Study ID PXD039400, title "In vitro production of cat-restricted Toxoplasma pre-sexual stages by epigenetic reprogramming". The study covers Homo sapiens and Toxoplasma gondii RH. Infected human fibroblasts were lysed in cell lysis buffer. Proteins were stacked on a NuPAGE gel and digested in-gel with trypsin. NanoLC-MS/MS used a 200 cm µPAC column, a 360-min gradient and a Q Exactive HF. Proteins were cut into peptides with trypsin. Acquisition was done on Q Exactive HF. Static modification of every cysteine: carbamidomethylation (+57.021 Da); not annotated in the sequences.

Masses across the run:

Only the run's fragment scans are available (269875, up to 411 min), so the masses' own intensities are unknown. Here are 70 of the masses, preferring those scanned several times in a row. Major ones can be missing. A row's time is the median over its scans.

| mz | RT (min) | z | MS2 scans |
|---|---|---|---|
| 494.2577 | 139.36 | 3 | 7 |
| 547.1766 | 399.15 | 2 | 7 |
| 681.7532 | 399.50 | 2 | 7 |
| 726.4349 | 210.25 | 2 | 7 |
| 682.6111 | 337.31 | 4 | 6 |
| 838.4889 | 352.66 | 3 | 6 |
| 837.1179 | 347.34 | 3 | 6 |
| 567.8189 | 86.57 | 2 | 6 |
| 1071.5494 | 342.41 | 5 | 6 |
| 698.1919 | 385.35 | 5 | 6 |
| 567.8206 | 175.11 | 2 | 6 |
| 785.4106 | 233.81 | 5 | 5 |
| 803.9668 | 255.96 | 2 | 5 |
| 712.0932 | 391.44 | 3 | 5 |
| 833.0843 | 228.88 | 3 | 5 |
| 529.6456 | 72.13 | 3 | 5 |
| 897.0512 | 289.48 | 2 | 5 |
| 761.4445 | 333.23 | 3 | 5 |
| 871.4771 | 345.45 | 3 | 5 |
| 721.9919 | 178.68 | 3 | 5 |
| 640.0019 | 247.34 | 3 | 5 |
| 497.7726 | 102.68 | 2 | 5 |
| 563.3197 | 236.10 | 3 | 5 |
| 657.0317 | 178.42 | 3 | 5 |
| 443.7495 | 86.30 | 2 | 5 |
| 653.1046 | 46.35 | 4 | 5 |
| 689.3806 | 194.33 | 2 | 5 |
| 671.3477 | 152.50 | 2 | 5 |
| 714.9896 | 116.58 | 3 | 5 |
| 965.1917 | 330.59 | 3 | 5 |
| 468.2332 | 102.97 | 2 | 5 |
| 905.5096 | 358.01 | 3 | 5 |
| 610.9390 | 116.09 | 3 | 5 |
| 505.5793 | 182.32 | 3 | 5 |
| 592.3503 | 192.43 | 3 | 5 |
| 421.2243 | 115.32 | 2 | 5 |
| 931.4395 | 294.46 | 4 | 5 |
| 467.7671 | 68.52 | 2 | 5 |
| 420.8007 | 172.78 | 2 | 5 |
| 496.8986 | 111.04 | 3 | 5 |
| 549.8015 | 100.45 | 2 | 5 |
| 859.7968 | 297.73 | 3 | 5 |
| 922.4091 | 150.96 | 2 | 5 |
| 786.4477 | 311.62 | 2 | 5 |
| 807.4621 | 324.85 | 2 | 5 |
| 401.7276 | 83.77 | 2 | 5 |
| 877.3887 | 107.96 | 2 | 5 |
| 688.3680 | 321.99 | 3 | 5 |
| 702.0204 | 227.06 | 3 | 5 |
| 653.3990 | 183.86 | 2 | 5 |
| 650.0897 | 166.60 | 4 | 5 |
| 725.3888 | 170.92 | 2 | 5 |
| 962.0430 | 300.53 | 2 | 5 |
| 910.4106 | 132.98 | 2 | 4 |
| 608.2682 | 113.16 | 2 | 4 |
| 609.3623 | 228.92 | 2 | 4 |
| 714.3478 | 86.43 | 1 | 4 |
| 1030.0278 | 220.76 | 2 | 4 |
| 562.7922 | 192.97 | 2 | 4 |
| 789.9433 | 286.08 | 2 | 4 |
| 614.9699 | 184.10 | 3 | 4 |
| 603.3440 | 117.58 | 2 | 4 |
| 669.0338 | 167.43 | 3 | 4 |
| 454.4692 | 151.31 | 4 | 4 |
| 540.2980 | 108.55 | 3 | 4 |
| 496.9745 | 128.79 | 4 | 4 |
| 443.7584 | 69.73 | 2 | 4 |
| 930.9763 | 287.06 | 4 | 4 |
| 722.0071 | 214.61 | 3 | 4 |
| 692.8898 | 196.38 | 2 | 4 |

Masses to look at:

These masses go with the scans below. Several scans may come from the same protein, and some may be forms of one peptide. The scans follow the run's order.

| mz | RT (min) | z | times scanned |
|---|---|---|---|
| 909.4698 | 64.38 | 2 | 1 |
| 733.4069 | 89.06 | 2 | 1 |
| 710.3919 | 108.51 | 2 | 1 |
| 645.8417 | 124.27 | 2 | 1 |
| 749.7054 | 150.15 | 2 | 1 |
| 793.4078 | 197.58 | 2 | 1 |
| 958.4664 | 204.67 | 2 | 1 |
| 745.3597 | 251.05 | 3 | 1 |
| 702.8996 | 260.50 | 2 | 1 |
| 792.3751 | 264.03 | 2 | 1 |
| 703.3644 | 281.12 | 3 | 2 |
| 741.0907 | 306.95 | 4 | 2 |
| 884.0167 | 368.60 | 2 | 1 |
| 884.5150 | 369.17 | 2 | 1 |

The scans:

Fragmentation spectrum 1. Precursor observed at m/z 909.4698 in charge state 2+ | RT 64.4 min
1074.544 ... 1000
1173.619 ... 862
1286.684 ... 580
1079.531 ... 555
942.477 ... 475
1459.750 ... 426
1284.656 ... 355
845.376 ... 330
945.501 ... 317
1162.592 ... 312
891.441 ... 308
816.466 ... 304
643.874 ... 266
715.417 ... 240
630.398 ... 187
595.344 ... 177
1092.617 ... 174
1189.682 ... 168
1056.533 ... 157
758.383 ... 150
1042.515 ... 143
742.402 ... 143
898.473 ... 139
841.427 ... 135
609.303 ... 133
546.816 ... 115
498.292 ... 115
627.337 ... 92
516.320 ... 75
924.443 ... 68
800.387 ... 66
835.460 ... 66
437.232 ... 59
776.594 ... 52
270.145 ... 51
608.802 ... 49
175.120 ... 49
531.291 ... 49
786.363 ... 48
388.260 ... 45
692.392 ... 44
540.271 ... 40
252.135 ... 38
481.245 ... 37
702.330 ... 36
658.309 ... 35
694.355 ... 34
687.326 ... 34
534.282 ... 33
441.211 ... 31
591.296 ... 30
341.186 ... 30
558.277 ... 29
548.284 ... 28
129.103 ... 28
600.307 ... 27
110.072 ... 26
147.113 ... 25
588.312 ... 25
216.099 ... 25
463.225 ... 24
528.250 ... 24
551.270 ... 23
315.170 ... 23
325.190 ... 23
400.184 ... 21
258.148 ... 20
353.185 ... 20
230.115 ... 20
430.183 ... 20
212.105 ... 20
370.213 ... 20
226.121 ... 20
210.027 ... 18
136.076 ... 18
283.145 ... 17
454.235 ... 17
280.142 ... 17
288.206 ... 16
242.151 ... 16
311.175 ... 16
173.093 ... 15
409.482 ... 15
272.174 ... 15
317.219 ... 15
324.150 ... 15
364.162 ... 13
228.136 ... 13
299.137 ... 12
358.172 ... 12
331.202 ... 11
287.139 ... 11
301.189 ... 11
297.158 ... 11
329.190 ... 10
Annotated peaks:
  147.113 y1 +K
  388.260 y3 +LQ
  516.320 y4 +Q
  715.417 y6 +AQ
  816.466 y7 +T
  945.501 y8 +E
  1074.544 y9 +E
  1173.619 y10 +V
  1459.750 y13 +GTQ
  129.103 y1-H2O
  258.148 y2-NH3
  1056.533 y9-H2O
  1284.656 y11-NH3
  270.145 b3-H2O
  341.186 b4-H2O
  212.105 int TAG-H2O
  230.115 int TAG
  287.139 int GTQ
  358.172 int AGTQ
  370.213 int QQL
Best match: VSTAGTQVEETAQQLQK, high
Protein: U3 small nucleolar RNA-associated protein 14 (BN1205_043770, V4ZD79, Toxoplasma gondii)

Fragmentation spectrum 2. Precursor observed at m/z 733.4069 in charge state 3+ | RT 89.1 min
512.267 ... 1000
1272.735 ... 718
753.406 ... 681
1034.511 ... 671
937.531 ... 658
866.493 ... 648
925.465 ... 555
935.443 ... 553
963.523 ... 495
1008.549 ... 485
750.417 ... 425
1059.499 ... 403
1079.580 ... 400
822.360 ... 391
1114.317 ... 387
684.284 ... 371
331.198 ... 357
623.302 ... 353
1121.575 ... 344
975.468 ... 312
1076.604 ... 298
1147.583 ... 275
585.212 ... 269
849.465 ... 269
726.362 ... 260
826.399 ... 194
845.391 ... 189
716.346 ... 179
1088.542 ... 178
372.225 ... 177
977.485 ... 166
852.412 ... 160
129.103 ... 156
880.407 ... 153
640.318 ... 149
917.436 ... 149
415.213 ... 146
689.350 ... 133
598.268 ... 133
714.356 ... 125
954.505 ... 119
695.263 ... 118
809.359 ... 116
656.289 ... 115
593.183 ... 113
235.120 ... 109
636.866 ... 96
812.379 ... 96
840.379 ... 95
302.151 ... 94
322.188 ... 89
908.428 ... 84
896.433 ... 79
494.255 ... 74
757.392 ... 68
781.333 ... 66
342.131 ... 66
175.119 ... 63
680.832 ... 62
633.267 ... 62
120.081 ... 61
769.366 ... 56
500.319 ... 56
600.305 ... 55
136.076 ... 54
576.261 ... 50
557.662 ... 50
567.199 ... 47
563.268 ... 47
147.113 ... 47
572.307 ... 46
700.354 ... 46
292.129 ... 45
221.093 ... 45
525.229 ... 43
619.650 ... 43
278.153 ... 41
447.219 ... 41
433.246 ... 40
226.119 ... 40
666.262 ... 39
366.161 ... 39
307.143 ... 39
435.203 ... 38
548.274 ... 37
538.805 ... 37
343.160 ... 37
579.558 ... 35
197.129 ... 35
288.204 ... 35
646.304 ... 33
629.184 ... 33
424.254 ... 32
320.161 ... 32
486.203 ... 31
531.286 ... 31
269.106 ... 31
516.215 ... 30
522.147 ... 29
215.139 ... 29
Annotated peaks: no assignments
Best match: unknown

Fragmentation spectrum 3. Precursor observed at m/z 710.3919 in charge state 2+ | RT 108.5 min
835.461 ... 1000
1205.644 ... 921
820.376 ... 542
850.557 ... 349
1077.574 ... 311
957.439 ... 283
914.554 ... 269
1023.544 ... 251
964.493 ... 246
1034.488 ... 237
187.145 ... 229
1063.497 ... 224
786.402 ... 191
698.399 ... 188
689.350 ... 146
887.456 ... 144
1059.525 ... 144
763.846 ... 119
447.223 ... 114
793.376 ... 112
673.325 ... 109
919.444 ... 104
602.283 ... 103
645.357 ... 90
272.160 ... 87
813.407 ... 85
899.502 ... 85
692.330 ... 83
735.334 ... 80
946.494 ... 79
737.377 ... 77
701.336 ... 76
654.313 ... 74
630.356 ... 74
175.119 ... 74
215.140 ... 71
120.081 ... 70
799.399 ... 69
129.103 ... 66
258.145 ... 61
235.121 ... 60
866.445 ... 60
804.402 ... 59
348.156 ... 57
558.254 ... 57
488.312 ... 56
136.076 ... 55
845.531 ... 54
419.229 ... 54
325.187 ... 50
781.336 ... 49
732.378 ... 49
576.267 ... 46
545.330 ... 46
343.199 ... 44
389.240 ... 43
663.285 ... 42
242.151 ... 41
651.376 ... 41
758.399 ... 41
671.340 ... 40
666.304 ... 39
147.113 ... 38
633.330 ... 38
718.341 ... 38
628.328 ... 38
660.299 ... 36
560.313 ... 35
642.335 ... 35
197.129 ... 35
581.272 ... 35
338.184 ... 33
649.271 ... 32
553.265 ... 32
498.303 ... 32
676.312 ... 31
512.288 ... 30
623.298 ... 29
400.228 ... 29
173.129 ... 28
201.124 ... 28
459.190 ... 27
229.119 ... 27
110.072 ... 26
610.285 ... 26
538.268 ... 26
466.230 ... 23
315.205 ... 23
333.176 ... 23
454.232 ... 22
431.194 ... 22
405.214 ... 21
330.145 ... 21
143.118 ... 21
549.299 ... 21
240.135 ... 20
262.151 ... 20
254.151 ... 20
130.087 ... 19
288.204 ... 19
Annotated peaks:
  147.113 y1 +K
  389.240 y3 +IE
  488.312 y4 +V
  651.376 y5 +Y
  835.461 y7 +PS
  964.493 y8 +E
  1077.574 y9 +L
  1205.644 y11 +GA
  215.140 b2 +TI
  272.160 b3 +G
  343.199 b4 +A
  129.103 y1-H2O
  130.087 y1-NH3
  258.145 y2-H2O
  946.494 y8-H2O
  197.129 b2-H2O
  254.151 b3-H2O
  325.187 b4-H2O
  187.145 a2
  315.205 a4
  242.151 int IGA
  330.145 int PSY-H2O
  348.156 int PSY
  447.223 int PSYV
  560.313 int PSYVI
  689.350 int PSYVIE
  136.076 Imm-Y
Best match: TIGALEPSYVIEK, high
Protein: Vacuolar protein sorting 11 carboxy-terminal protein (TGVEG_230220, V4ZUI3, Toxoplasma gondii)

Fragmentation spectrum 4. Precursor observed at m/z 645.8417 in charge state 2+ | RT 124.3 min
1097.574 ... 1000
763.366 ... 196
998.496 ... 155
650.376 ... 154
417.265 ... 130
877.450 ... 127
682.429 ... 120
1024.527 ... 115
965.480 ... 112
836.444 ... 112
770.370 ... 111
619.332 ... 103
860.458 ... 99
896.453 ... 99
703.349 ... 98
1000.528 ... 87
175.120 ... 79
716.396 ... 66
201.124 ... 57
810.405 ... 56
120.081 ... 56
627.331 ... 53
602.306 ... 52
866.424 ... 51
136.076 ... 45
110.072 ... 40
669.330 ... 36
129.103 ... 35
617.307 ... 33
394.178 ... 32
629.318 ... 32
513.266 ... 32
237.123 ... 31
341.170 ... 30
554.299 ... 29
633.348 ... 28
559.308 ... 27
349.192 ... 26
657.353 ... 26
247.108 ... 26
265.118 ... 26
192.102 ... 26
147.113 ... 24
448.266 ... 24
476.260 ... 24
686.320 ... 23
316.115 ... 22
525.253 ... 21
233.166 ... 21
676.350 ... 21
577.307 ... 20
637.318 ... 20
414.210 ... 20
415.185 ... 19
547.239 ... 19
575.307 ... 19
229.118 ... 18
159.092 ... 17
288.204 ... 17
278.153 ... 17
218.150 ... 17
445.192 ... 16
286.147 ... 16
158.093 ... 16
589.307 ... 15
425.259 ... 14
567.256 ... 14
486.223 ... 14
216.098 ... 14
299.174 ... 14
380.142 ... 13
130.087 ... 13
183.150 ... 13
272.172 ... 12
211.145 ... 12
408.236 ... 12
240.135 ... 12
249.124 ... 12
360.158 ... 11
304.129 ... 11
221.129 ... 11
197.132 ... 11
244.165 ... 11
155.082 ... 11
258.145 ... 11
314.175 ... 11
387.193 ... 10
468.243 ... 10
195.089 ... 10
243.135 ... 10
Annotated peaks: no assignments
Best match: no reliable match

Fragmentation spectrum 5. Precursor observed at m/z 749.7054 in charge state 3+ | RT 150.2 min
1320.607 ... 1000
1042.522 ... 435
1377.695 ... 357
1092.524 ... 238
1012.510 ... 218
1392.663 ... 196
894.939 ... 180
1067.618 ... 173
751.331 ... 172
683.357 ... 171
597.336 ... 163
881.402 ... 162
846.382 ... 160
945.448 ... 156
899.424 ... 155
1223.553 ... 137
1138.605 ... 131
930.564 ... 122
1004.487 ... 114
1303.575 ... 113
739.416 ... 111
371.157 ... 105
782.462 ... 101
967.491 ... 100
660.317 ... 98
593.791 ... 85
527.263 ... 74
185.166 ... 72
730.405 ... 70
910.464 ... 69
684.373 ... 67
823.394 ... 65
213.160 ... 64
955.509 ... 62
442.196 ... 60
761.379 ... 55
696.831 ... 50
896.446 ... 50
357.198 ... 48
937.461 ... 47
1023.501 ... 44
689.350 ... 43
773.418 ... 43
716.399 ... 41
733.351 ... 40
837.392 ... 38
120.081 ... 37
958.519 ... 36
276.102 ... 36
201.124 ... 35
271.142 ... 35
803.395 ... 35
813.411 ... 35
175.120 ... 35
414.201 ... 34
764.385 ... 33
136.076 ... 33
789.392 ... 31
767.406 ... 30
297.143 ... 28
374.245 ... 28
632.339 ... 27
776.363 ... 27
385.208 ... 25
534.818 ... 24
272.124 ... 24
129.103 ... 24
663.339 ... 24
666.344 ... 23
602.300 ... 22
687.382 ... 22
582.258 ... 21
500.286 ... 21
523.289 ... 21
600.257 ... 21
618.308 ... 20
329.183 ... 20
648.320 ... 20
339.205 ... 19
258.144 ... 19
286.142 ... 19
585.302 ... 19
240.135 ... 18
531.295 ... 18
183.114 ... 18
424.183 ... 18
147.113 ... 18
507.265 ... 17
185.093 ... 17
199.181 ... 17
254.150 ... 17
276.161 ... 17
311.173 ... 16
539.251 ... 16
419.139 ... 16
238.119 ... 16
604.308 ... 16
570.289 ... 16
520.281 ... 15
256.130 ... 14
Annotated peaks:
  175.120 y1 +R
  604.308 y5
  1320.607 y13
  967.491 y19++
  597.336 b6
  684.373 b7 +S
  1042.522 b10 +DKD
  593.791 b12++ +SG
  945.448 y9-NH3
  1303.575 y13-NH3
  666.344 b7-H2O
  910.464 b9-NH3
  240.135 int VAS-H2O
  258.144 int VAS
  272.124 int DVG
Best match: QQGLVASDKDSGVGSDVGRESR, low
Protein: Uncharacterized protein (BN1205_039060, A0A0F7UTI6, Toxoplasma gondii), if the peptide is right

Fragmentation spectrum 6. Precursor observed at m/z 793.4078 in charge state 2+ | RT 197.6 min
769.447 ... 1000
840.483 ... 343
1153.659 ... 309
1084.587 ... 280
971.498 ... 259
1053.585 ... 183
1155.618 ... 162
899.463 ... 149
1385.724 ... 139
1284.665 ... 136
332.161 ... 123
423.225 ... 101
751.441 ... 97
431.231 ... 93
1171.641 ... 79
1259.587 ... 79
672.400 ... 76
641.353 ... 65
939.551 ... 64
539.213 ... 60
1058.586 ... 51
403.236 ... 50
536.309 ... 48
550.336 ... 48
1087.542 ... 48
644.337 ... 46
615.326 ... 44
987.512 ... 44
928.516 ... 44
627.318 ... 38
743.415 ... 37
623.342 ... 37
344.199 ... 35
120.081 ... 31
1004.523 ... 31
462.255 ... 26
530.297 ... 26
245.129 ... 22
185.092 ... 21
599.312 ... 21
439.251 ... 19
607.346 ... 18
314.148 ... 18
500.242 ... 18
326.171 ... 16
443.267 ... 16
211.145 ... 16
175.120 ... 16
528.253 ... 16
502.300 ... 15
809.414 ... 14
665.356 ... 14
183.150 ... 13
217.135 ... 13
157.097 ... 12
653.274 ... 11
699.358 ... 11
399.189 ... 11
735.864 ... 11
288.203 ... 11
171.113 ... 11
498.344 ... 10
Annotated peaks: no assignments
Best match: not identified
Seems to contain ions of: SPFVVNVAPPLDLSK (2+, m/z 791.95): b2 185.092, b3 332.161, b4 431.231, y4 462.255, b5 530.297, b6 644.337, y7 769.447, y8 840.483, y9 939.551

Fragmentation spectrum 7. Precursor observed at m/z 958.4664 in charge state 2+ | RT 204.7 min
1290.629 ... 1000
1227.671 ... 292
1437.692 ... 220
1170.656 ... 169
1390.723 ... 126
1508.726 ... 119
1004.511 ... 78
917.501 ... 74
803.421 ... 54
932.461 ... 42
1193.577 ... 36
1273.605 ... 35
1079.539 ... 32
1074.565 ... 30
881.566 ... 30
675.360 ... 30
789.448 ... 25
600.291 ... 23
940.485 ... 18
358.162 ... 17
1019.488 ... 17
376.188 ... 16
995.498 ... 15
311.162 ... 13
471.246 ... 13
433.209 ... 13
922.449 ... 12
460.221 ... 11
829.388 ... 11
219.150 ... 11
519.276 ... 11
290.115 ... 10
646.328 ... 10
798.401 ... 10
Annotated peaks: no assignments
Best match: unidentified
Seems to contain ions of: YGSVAFPNFEQGVACLR (2+, m/z 957.96): y6 675.360, y7 803.421, y8 932.461, y10 1193.577, y11 1290.629, y12 1437.692, y13 1508.726

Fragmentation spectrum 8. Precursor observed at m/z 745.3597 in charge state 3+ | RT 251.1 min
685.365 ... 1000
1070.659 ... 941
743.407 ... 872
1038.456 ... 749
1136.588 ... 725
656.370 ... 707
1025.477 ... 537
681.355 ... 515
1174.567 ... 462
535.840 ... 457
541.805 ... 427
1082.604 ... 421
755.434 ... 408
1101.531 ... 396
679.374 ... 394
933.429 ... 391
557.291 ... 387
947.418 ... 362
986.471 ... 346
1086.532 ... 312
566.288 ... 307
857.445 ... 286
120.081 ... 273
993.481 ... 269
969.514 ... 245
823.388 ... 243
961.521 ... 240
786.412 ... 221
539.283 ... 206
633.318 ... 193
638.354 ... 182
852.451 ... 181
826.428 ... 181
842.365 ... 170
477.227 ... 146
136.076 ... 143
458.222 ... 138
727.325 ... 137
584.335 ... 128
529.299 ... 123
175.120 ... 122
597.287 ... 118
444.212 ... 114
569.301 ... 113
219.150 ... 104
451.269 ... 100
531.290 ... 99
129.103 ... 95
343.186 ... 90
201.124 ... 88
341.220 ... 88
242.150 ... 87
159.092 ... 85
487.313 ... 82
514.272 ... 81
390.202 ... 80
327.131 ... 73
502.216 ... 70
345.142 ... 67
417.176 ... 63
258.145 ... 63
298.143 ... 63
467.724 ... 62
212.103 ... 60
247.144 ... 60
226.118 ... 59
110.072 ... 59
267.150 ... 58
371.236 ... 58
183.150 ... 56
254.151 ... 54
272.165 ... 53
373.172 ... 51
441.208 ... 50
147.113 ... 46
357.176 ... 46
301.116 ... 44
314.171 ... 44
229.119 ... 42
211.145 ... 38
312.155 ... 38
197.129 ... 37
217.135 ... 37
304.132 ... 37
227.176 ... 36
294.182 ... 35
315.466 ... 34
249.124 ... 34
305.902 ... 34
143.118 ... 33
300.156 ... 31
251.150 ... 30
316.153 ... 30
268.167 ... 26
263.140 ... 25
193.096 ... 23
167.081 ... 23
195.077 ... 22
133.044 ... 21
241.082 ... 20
Annotated peaks:
  147.113 y1 +K
  390.202 y3 +DQ
  477.227 y4 +S
  633.318 y6 +GV
  933.429 y9 +NAD
  1174.567 y12 +AAV
  301.116 b3 +AND
  947.418 b9
  129.103 y1-H2O
  258.145 y2-NH3
  373.172 y3-NH3
  120.081 Imm-F
Best match: ANDAFEDALLAAVNADGVSDQK, fairly high
Protein: U3 small nucleolar RNA-associated protein 14 (BN1205_043770, V4ZD79, Toxoplasma gondii)

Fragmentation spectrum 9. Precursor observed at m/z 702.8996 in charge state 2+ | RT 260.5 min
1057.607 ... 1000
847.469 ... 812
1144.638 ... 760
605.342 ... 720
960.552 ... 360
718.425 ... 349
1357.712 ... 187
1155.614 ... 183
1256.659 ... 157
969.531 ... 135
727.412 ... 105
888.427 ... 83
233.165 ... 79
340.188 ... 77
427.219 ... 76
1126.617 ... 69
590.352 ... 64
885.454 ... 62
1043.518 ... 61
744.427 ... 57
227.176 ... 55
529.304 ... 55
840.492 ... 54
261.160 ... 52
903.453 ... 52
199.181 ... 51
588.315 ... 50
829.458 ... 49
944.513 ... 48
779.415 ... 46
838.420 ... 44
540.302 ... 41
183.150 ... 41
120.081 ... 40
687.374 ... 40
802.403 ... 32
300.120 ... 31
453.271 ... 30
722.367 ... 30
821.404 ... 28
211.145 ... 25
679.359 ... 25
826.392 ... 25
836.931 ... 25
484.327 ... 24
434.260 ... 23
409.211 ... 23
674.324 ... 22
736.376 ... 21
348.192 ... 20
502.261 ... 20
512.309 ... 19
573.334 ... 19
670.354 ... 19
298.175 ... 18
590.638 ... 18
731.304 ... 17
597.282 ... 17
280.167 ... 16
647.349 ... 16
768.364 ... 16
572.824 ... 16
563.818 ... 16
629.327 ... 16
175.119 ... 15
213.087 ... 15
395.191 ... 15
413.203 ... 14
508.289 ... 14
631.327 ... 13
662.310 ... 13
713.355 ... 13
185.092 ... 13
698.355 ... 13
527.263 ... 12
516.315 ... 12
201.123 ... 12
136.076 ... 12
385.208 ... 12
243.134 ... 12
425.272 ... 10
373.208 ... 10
Annotated peaks:
  175.119 y1 +R
  508.289 y4 +VFS
  605.342 y5 +P
  718.425 y6 +I
  847.469 y7 +E
  960.552 y8 +I
  1057.607 y9 +P
  529.304 y9++
  1144.638 y10 +S
  572.824 y10++
  261.160 b2 +FL
  348.192 b3 +S
  687.374 b6 +PIE
  588.315 y5-NH3
  829.458 y7-H2O
  563.818 y10-H2O++
  233.165 a2
  183.150 int PI-CO
  185.092 int SP
  201.123 int LS
  211.145 int PI
  243.134 int IE
  280.167 int LSP-H2O
  298.175 int LSP
  340.188 int PIE
  427.219 int SPIE
  453.271 int PIEI
  120.081 Imm-F
Best match: FLSPIEIPVFSR, high
Protein: Vacuolar protein sorting 11 carboxy-terminal protein (TGVEG_230220, V4ZUI3, Toxoplasma gondii)

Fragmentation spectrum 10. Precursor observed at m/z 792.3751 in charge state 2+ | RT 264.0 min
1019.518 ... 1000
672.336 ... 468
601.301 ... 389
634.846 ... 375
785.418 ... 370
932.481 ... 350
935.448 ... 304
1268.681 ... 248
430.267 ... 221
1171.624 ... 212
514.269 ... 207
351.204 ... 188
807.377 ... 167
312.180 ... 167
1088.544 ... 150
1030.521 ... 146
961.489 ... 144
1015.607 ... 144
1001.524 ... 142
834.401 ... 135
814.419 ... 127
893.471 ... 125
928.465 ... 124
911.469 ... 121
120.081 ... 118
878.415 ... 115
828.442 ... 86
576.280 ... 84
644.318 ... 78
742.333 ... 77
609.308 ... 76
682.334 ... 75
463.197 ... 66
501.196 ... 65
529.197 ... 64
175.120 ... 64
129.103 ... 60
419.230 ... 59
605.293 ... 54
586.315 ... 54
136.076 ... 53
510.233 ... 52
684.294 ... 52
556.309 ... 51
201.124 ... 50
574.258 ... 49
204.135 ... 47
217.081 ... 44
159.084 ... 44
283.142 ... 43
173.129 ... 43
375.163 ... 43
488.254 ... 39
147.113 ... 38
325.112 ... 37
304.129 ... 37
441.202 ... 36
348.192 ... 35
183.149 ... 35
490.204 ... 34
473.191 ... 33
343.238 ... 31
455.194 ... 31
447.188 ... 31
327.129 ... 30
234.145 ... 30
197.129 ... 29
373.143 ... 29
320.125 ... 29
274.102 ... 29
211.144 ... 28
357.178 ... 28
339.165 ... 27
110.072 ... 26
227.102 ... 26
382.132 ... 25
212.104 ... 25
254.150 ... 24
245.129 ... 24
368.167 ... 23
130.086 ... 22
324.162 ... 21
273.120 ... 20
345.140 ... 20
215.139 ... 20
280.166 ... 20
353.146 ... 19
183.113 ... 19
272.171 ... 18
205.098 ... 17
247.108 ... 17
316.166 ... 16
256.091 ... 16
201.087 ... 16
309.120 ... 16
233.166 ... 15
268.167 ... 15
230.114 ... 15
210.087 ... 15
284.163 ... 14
Annotated peaks:
  147.113 y1 +K
  204.135 y2 +G
  351.204 y3 +F
  514.269 y4 +Y
  601.301 y5 +S
  672.336 y6 +A
  785.418 y7 +I
  932.481 y8 +F
  1019.518 y9 +S
  129.103 y1-H2O
  130.086 y1-NH3
  1001.524 y9-H2O
  274.102 int TDG
  320.125 int DGF
  348.192 int SFI
  419.230 int SFIA
  455.194 int SYFG
  120.081 Imm-F
  136.076 Imm-Y
Best match: GSTDGFSFIASYFGK, high
Protein: Vacuolar protein sorting 11 carboxy-terminal protein (TGVEG_230220, V4ZUI3, Toxoplasma gondii)

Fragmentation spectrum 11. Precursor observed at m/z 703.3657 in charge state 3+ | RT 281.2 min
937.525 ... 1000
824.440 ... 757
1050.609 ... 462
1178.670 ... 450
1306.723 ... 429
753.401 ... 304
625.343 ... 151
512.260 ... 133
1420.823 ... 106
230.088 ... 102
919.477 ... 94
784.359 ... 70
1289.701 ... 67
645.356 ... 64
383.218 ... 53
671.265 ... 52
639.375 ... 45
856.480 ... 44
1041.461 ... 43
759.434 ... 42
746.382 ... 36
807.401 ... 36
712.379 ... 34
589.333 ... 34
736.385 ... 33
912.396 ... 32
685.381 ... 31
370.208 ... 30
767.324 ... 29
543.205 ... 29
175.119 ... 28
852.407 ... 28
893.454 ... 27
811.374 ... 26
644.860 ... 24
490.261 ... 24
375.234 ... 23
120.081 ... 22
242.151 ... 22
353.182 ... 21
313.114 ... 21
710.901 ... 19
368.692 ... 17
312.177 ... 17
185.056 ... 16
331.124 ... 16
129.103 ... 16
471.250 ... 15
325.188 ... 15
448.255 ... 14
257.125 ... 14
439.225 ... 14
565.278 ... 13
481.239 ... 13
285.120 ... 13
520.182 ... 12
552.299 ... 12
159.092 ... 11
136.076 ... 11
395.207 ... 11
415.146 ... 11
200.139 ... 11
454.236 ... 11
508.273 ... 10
Annotated peaks:
  175.119 y1 +R
  312.177 y2 +H
  383.218 y3 +A
  512.260 y4 +E
  625.343 y5 +I
  753.401 y6 +Q
  824.440 y7 +A
  937.525 y8 +L
  1050.609 y9 +I
  1178.670 y10 +Q
  1306.723 y11 +Q
  331.124 b3 +DNT
  368.692 y6-NH3++
  1289.701 y11-NH3
  644.860 y11-H2O++
  645.356 y11-NH3++
  313.114 b3-H2O
  543.205 b5-H2O
  671.265 b6-H2O
  1041.461 b9-NH3
  242.151 int QI
  257.125 int QQ
  370.208 int QIQ
Best match: DNTETQIQQILAQIEAHR, high
Protein: Vacuolar protein sorting 11 carboxy-terminal protein (TGVEG_230220, V4ZUI3, Toxoplasma gondii)

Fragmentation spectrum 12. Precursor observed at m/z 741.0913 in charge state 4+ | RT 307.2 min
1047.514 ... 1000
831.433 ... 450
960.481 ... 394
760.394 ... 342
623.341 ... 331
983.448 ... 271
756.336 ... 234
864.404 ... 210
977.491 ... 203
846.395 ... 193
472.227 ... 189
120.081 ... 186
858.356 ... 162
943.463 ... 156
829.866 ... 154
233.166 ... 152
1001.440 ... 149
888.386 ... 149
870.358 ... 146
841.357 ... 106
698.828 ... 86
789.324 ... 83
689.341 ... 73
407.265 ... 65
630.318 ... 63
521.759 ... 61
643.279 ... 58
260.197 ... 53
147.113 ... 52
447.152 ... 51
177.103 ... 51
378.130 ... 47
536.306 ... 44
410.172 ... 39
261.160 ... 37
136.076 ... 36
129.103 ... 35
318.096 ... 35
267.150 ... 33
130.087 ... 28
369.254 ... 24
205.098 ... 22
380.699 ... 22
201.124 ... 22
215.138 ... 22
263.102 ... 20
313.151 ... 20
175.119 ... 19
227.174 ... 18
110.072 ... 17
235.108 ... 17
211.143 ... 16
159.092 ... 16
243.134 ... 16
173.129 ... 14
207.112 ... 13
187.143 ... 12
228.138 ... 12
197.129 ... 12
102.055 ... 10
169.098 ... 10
Annotated peaks: no assignments
Best match: unidentified

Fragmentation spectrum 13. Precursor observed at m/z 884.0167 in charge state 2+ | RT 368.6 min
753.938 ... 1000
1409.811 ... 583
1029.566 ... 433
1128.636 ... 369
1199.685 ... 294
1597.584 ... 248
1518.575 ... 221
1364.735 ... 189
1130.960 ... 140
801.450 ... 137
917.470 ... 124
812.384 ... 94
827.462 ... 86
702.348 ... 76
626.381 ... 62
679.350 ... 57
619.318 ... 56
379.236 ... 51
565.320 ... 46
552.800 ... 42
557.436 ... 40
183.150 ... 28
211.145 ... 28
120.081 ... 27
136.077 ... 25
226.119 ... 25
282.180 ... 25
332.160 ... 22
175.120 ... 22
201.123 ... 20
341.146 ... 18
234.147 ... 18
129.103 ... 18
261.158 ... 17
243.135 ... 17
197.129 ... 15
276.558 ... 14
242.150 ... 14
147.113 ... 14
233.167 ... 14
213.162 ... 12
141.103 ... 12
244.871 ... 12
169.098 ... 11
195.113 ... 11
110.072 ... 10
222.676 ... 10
Annotated peaks:
  175.120 y1 +R
  801.450 y7
  1029.566 y9 +LD
  1128.636 y10 +V
  1199.685 y11 +A
  1409.811 y13 +PL
  753.938 y14++ +P
  827.462 y15++ +F
  261.158 b2 +LF
  233.167 a2
  183.150 int PL-CO
  195.113 int PP
  211.145 int PL
  242.150 int LQ
  282.180 int PLA
  379.236 int PPLA
  120.081 Imm-F
Best match: LFPPLAVLDILQQGSR, high
Protein: Vacuolar protein sorting 11 carboxy-terminal protein (TGVEG_230220, V4ZUI3, Toxoplasma gondii)

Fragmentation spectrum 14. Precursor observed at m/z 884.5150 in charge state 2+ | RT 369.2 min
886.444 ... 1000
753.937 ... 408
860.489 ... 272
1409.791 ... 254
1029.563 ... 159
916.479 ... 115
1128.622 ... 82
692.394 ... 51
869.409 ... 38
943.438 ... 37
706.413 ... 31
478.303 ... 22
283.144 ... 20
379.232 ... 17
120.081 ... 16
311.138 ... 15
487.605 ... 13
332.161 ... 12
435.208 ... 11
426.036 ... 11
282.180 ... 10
Annotated peaks:
  916.479 y8
  1029.563 y9 +L
  1128.622 y10 +V
  1409.791 y13 +PLA
  753.937 y14++ +P
  282.180 int PLA
  379.232 int PPLA
  478.303 int PPLAV
  120.081 Imm-F
Best match: LFPPLAVLDILQQGSR picked at isotope +1, fairly high
Protein: Vacuolar protein sorting 11 carboxy-terminal protein (TGVEG_230220, V4ZUI3, Toxoplasma gondii)

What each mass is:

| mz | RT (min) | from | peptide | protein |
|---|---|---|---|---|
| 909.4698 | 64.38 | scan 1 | VSTAGTQVEETAQQLQK | U3 small nucleolar RNA-associated protein 14 (V4ZD79) |
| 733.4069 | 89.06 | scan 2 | not assigned | - |
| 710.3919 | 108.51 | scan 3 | TIGALEPSYVIEK | Vacuolar protein sorting 11 carboxy-terminal protein (V4ZUI3) |
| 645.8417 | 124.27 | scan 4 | not assigned | - |
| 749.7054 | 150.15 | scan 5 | QQGLVASDKDSGVGSDVGRESR (only a guess) | Uncharacterized protein (A0A0F7UTI6), if the peptide is right |
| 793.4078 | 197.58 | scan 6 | not assigned | - |
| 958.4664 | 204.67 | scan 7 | not assigned | - |
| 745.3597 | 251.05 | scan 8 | ANDAFEDALLAAVNADGVSDQK | U3 small nucleolar RNA-associated protein 14 (V4ZD79) |
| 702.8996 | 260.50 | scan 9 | FLSPIEIPVFSR | Vacuolar protein sorting 11 carboxy-terminal protein (V4ZUI3) |
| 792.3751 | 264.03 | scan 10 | GSTDGFSFIASYFGK | Vacuolar protein sorting 11 carboxy-terminal protein (V4ZUI3) |
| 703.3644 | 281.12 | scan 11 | DNTETQIQQILAQIEAHR | Vacuolar protein sorting 11 carboxy-terminal protein (V4ZUI3) |
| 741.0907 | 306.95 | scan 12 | not assigned | - |
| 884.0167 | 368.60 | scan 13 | LFPPLAVLDILQQGSR | Vacuolar protein sorting 11 carboxy-terminal protein (V4ZUI3) |
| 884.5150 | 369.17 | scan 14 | LFPPLAVLDILQQGSR picked at isotope +1 | Vacuolar protein sorting 11 carboxy-terminal protein (V4ZUI3) |

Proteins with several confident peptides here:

- Scans 1 and 8: 2 peptides of U3 small nucleolar RNA-associated protein 14 (BN1205_043770, V4ZD79, Toxoplasma gondii). These scans cover residues 390-411 and 813-829 of its 1028 residues.
- Scans 3, 9, 10, 11, 13 and 14: 5 peptides of Vacuolar protein sorting 11 carboxy-terminal protein (TGVEG_230220, V4ZUI3, Toxoplasma gondii). These scans cover residues 86-97, 466-478, 927-960 and 1104-1118 of its 1241 residues.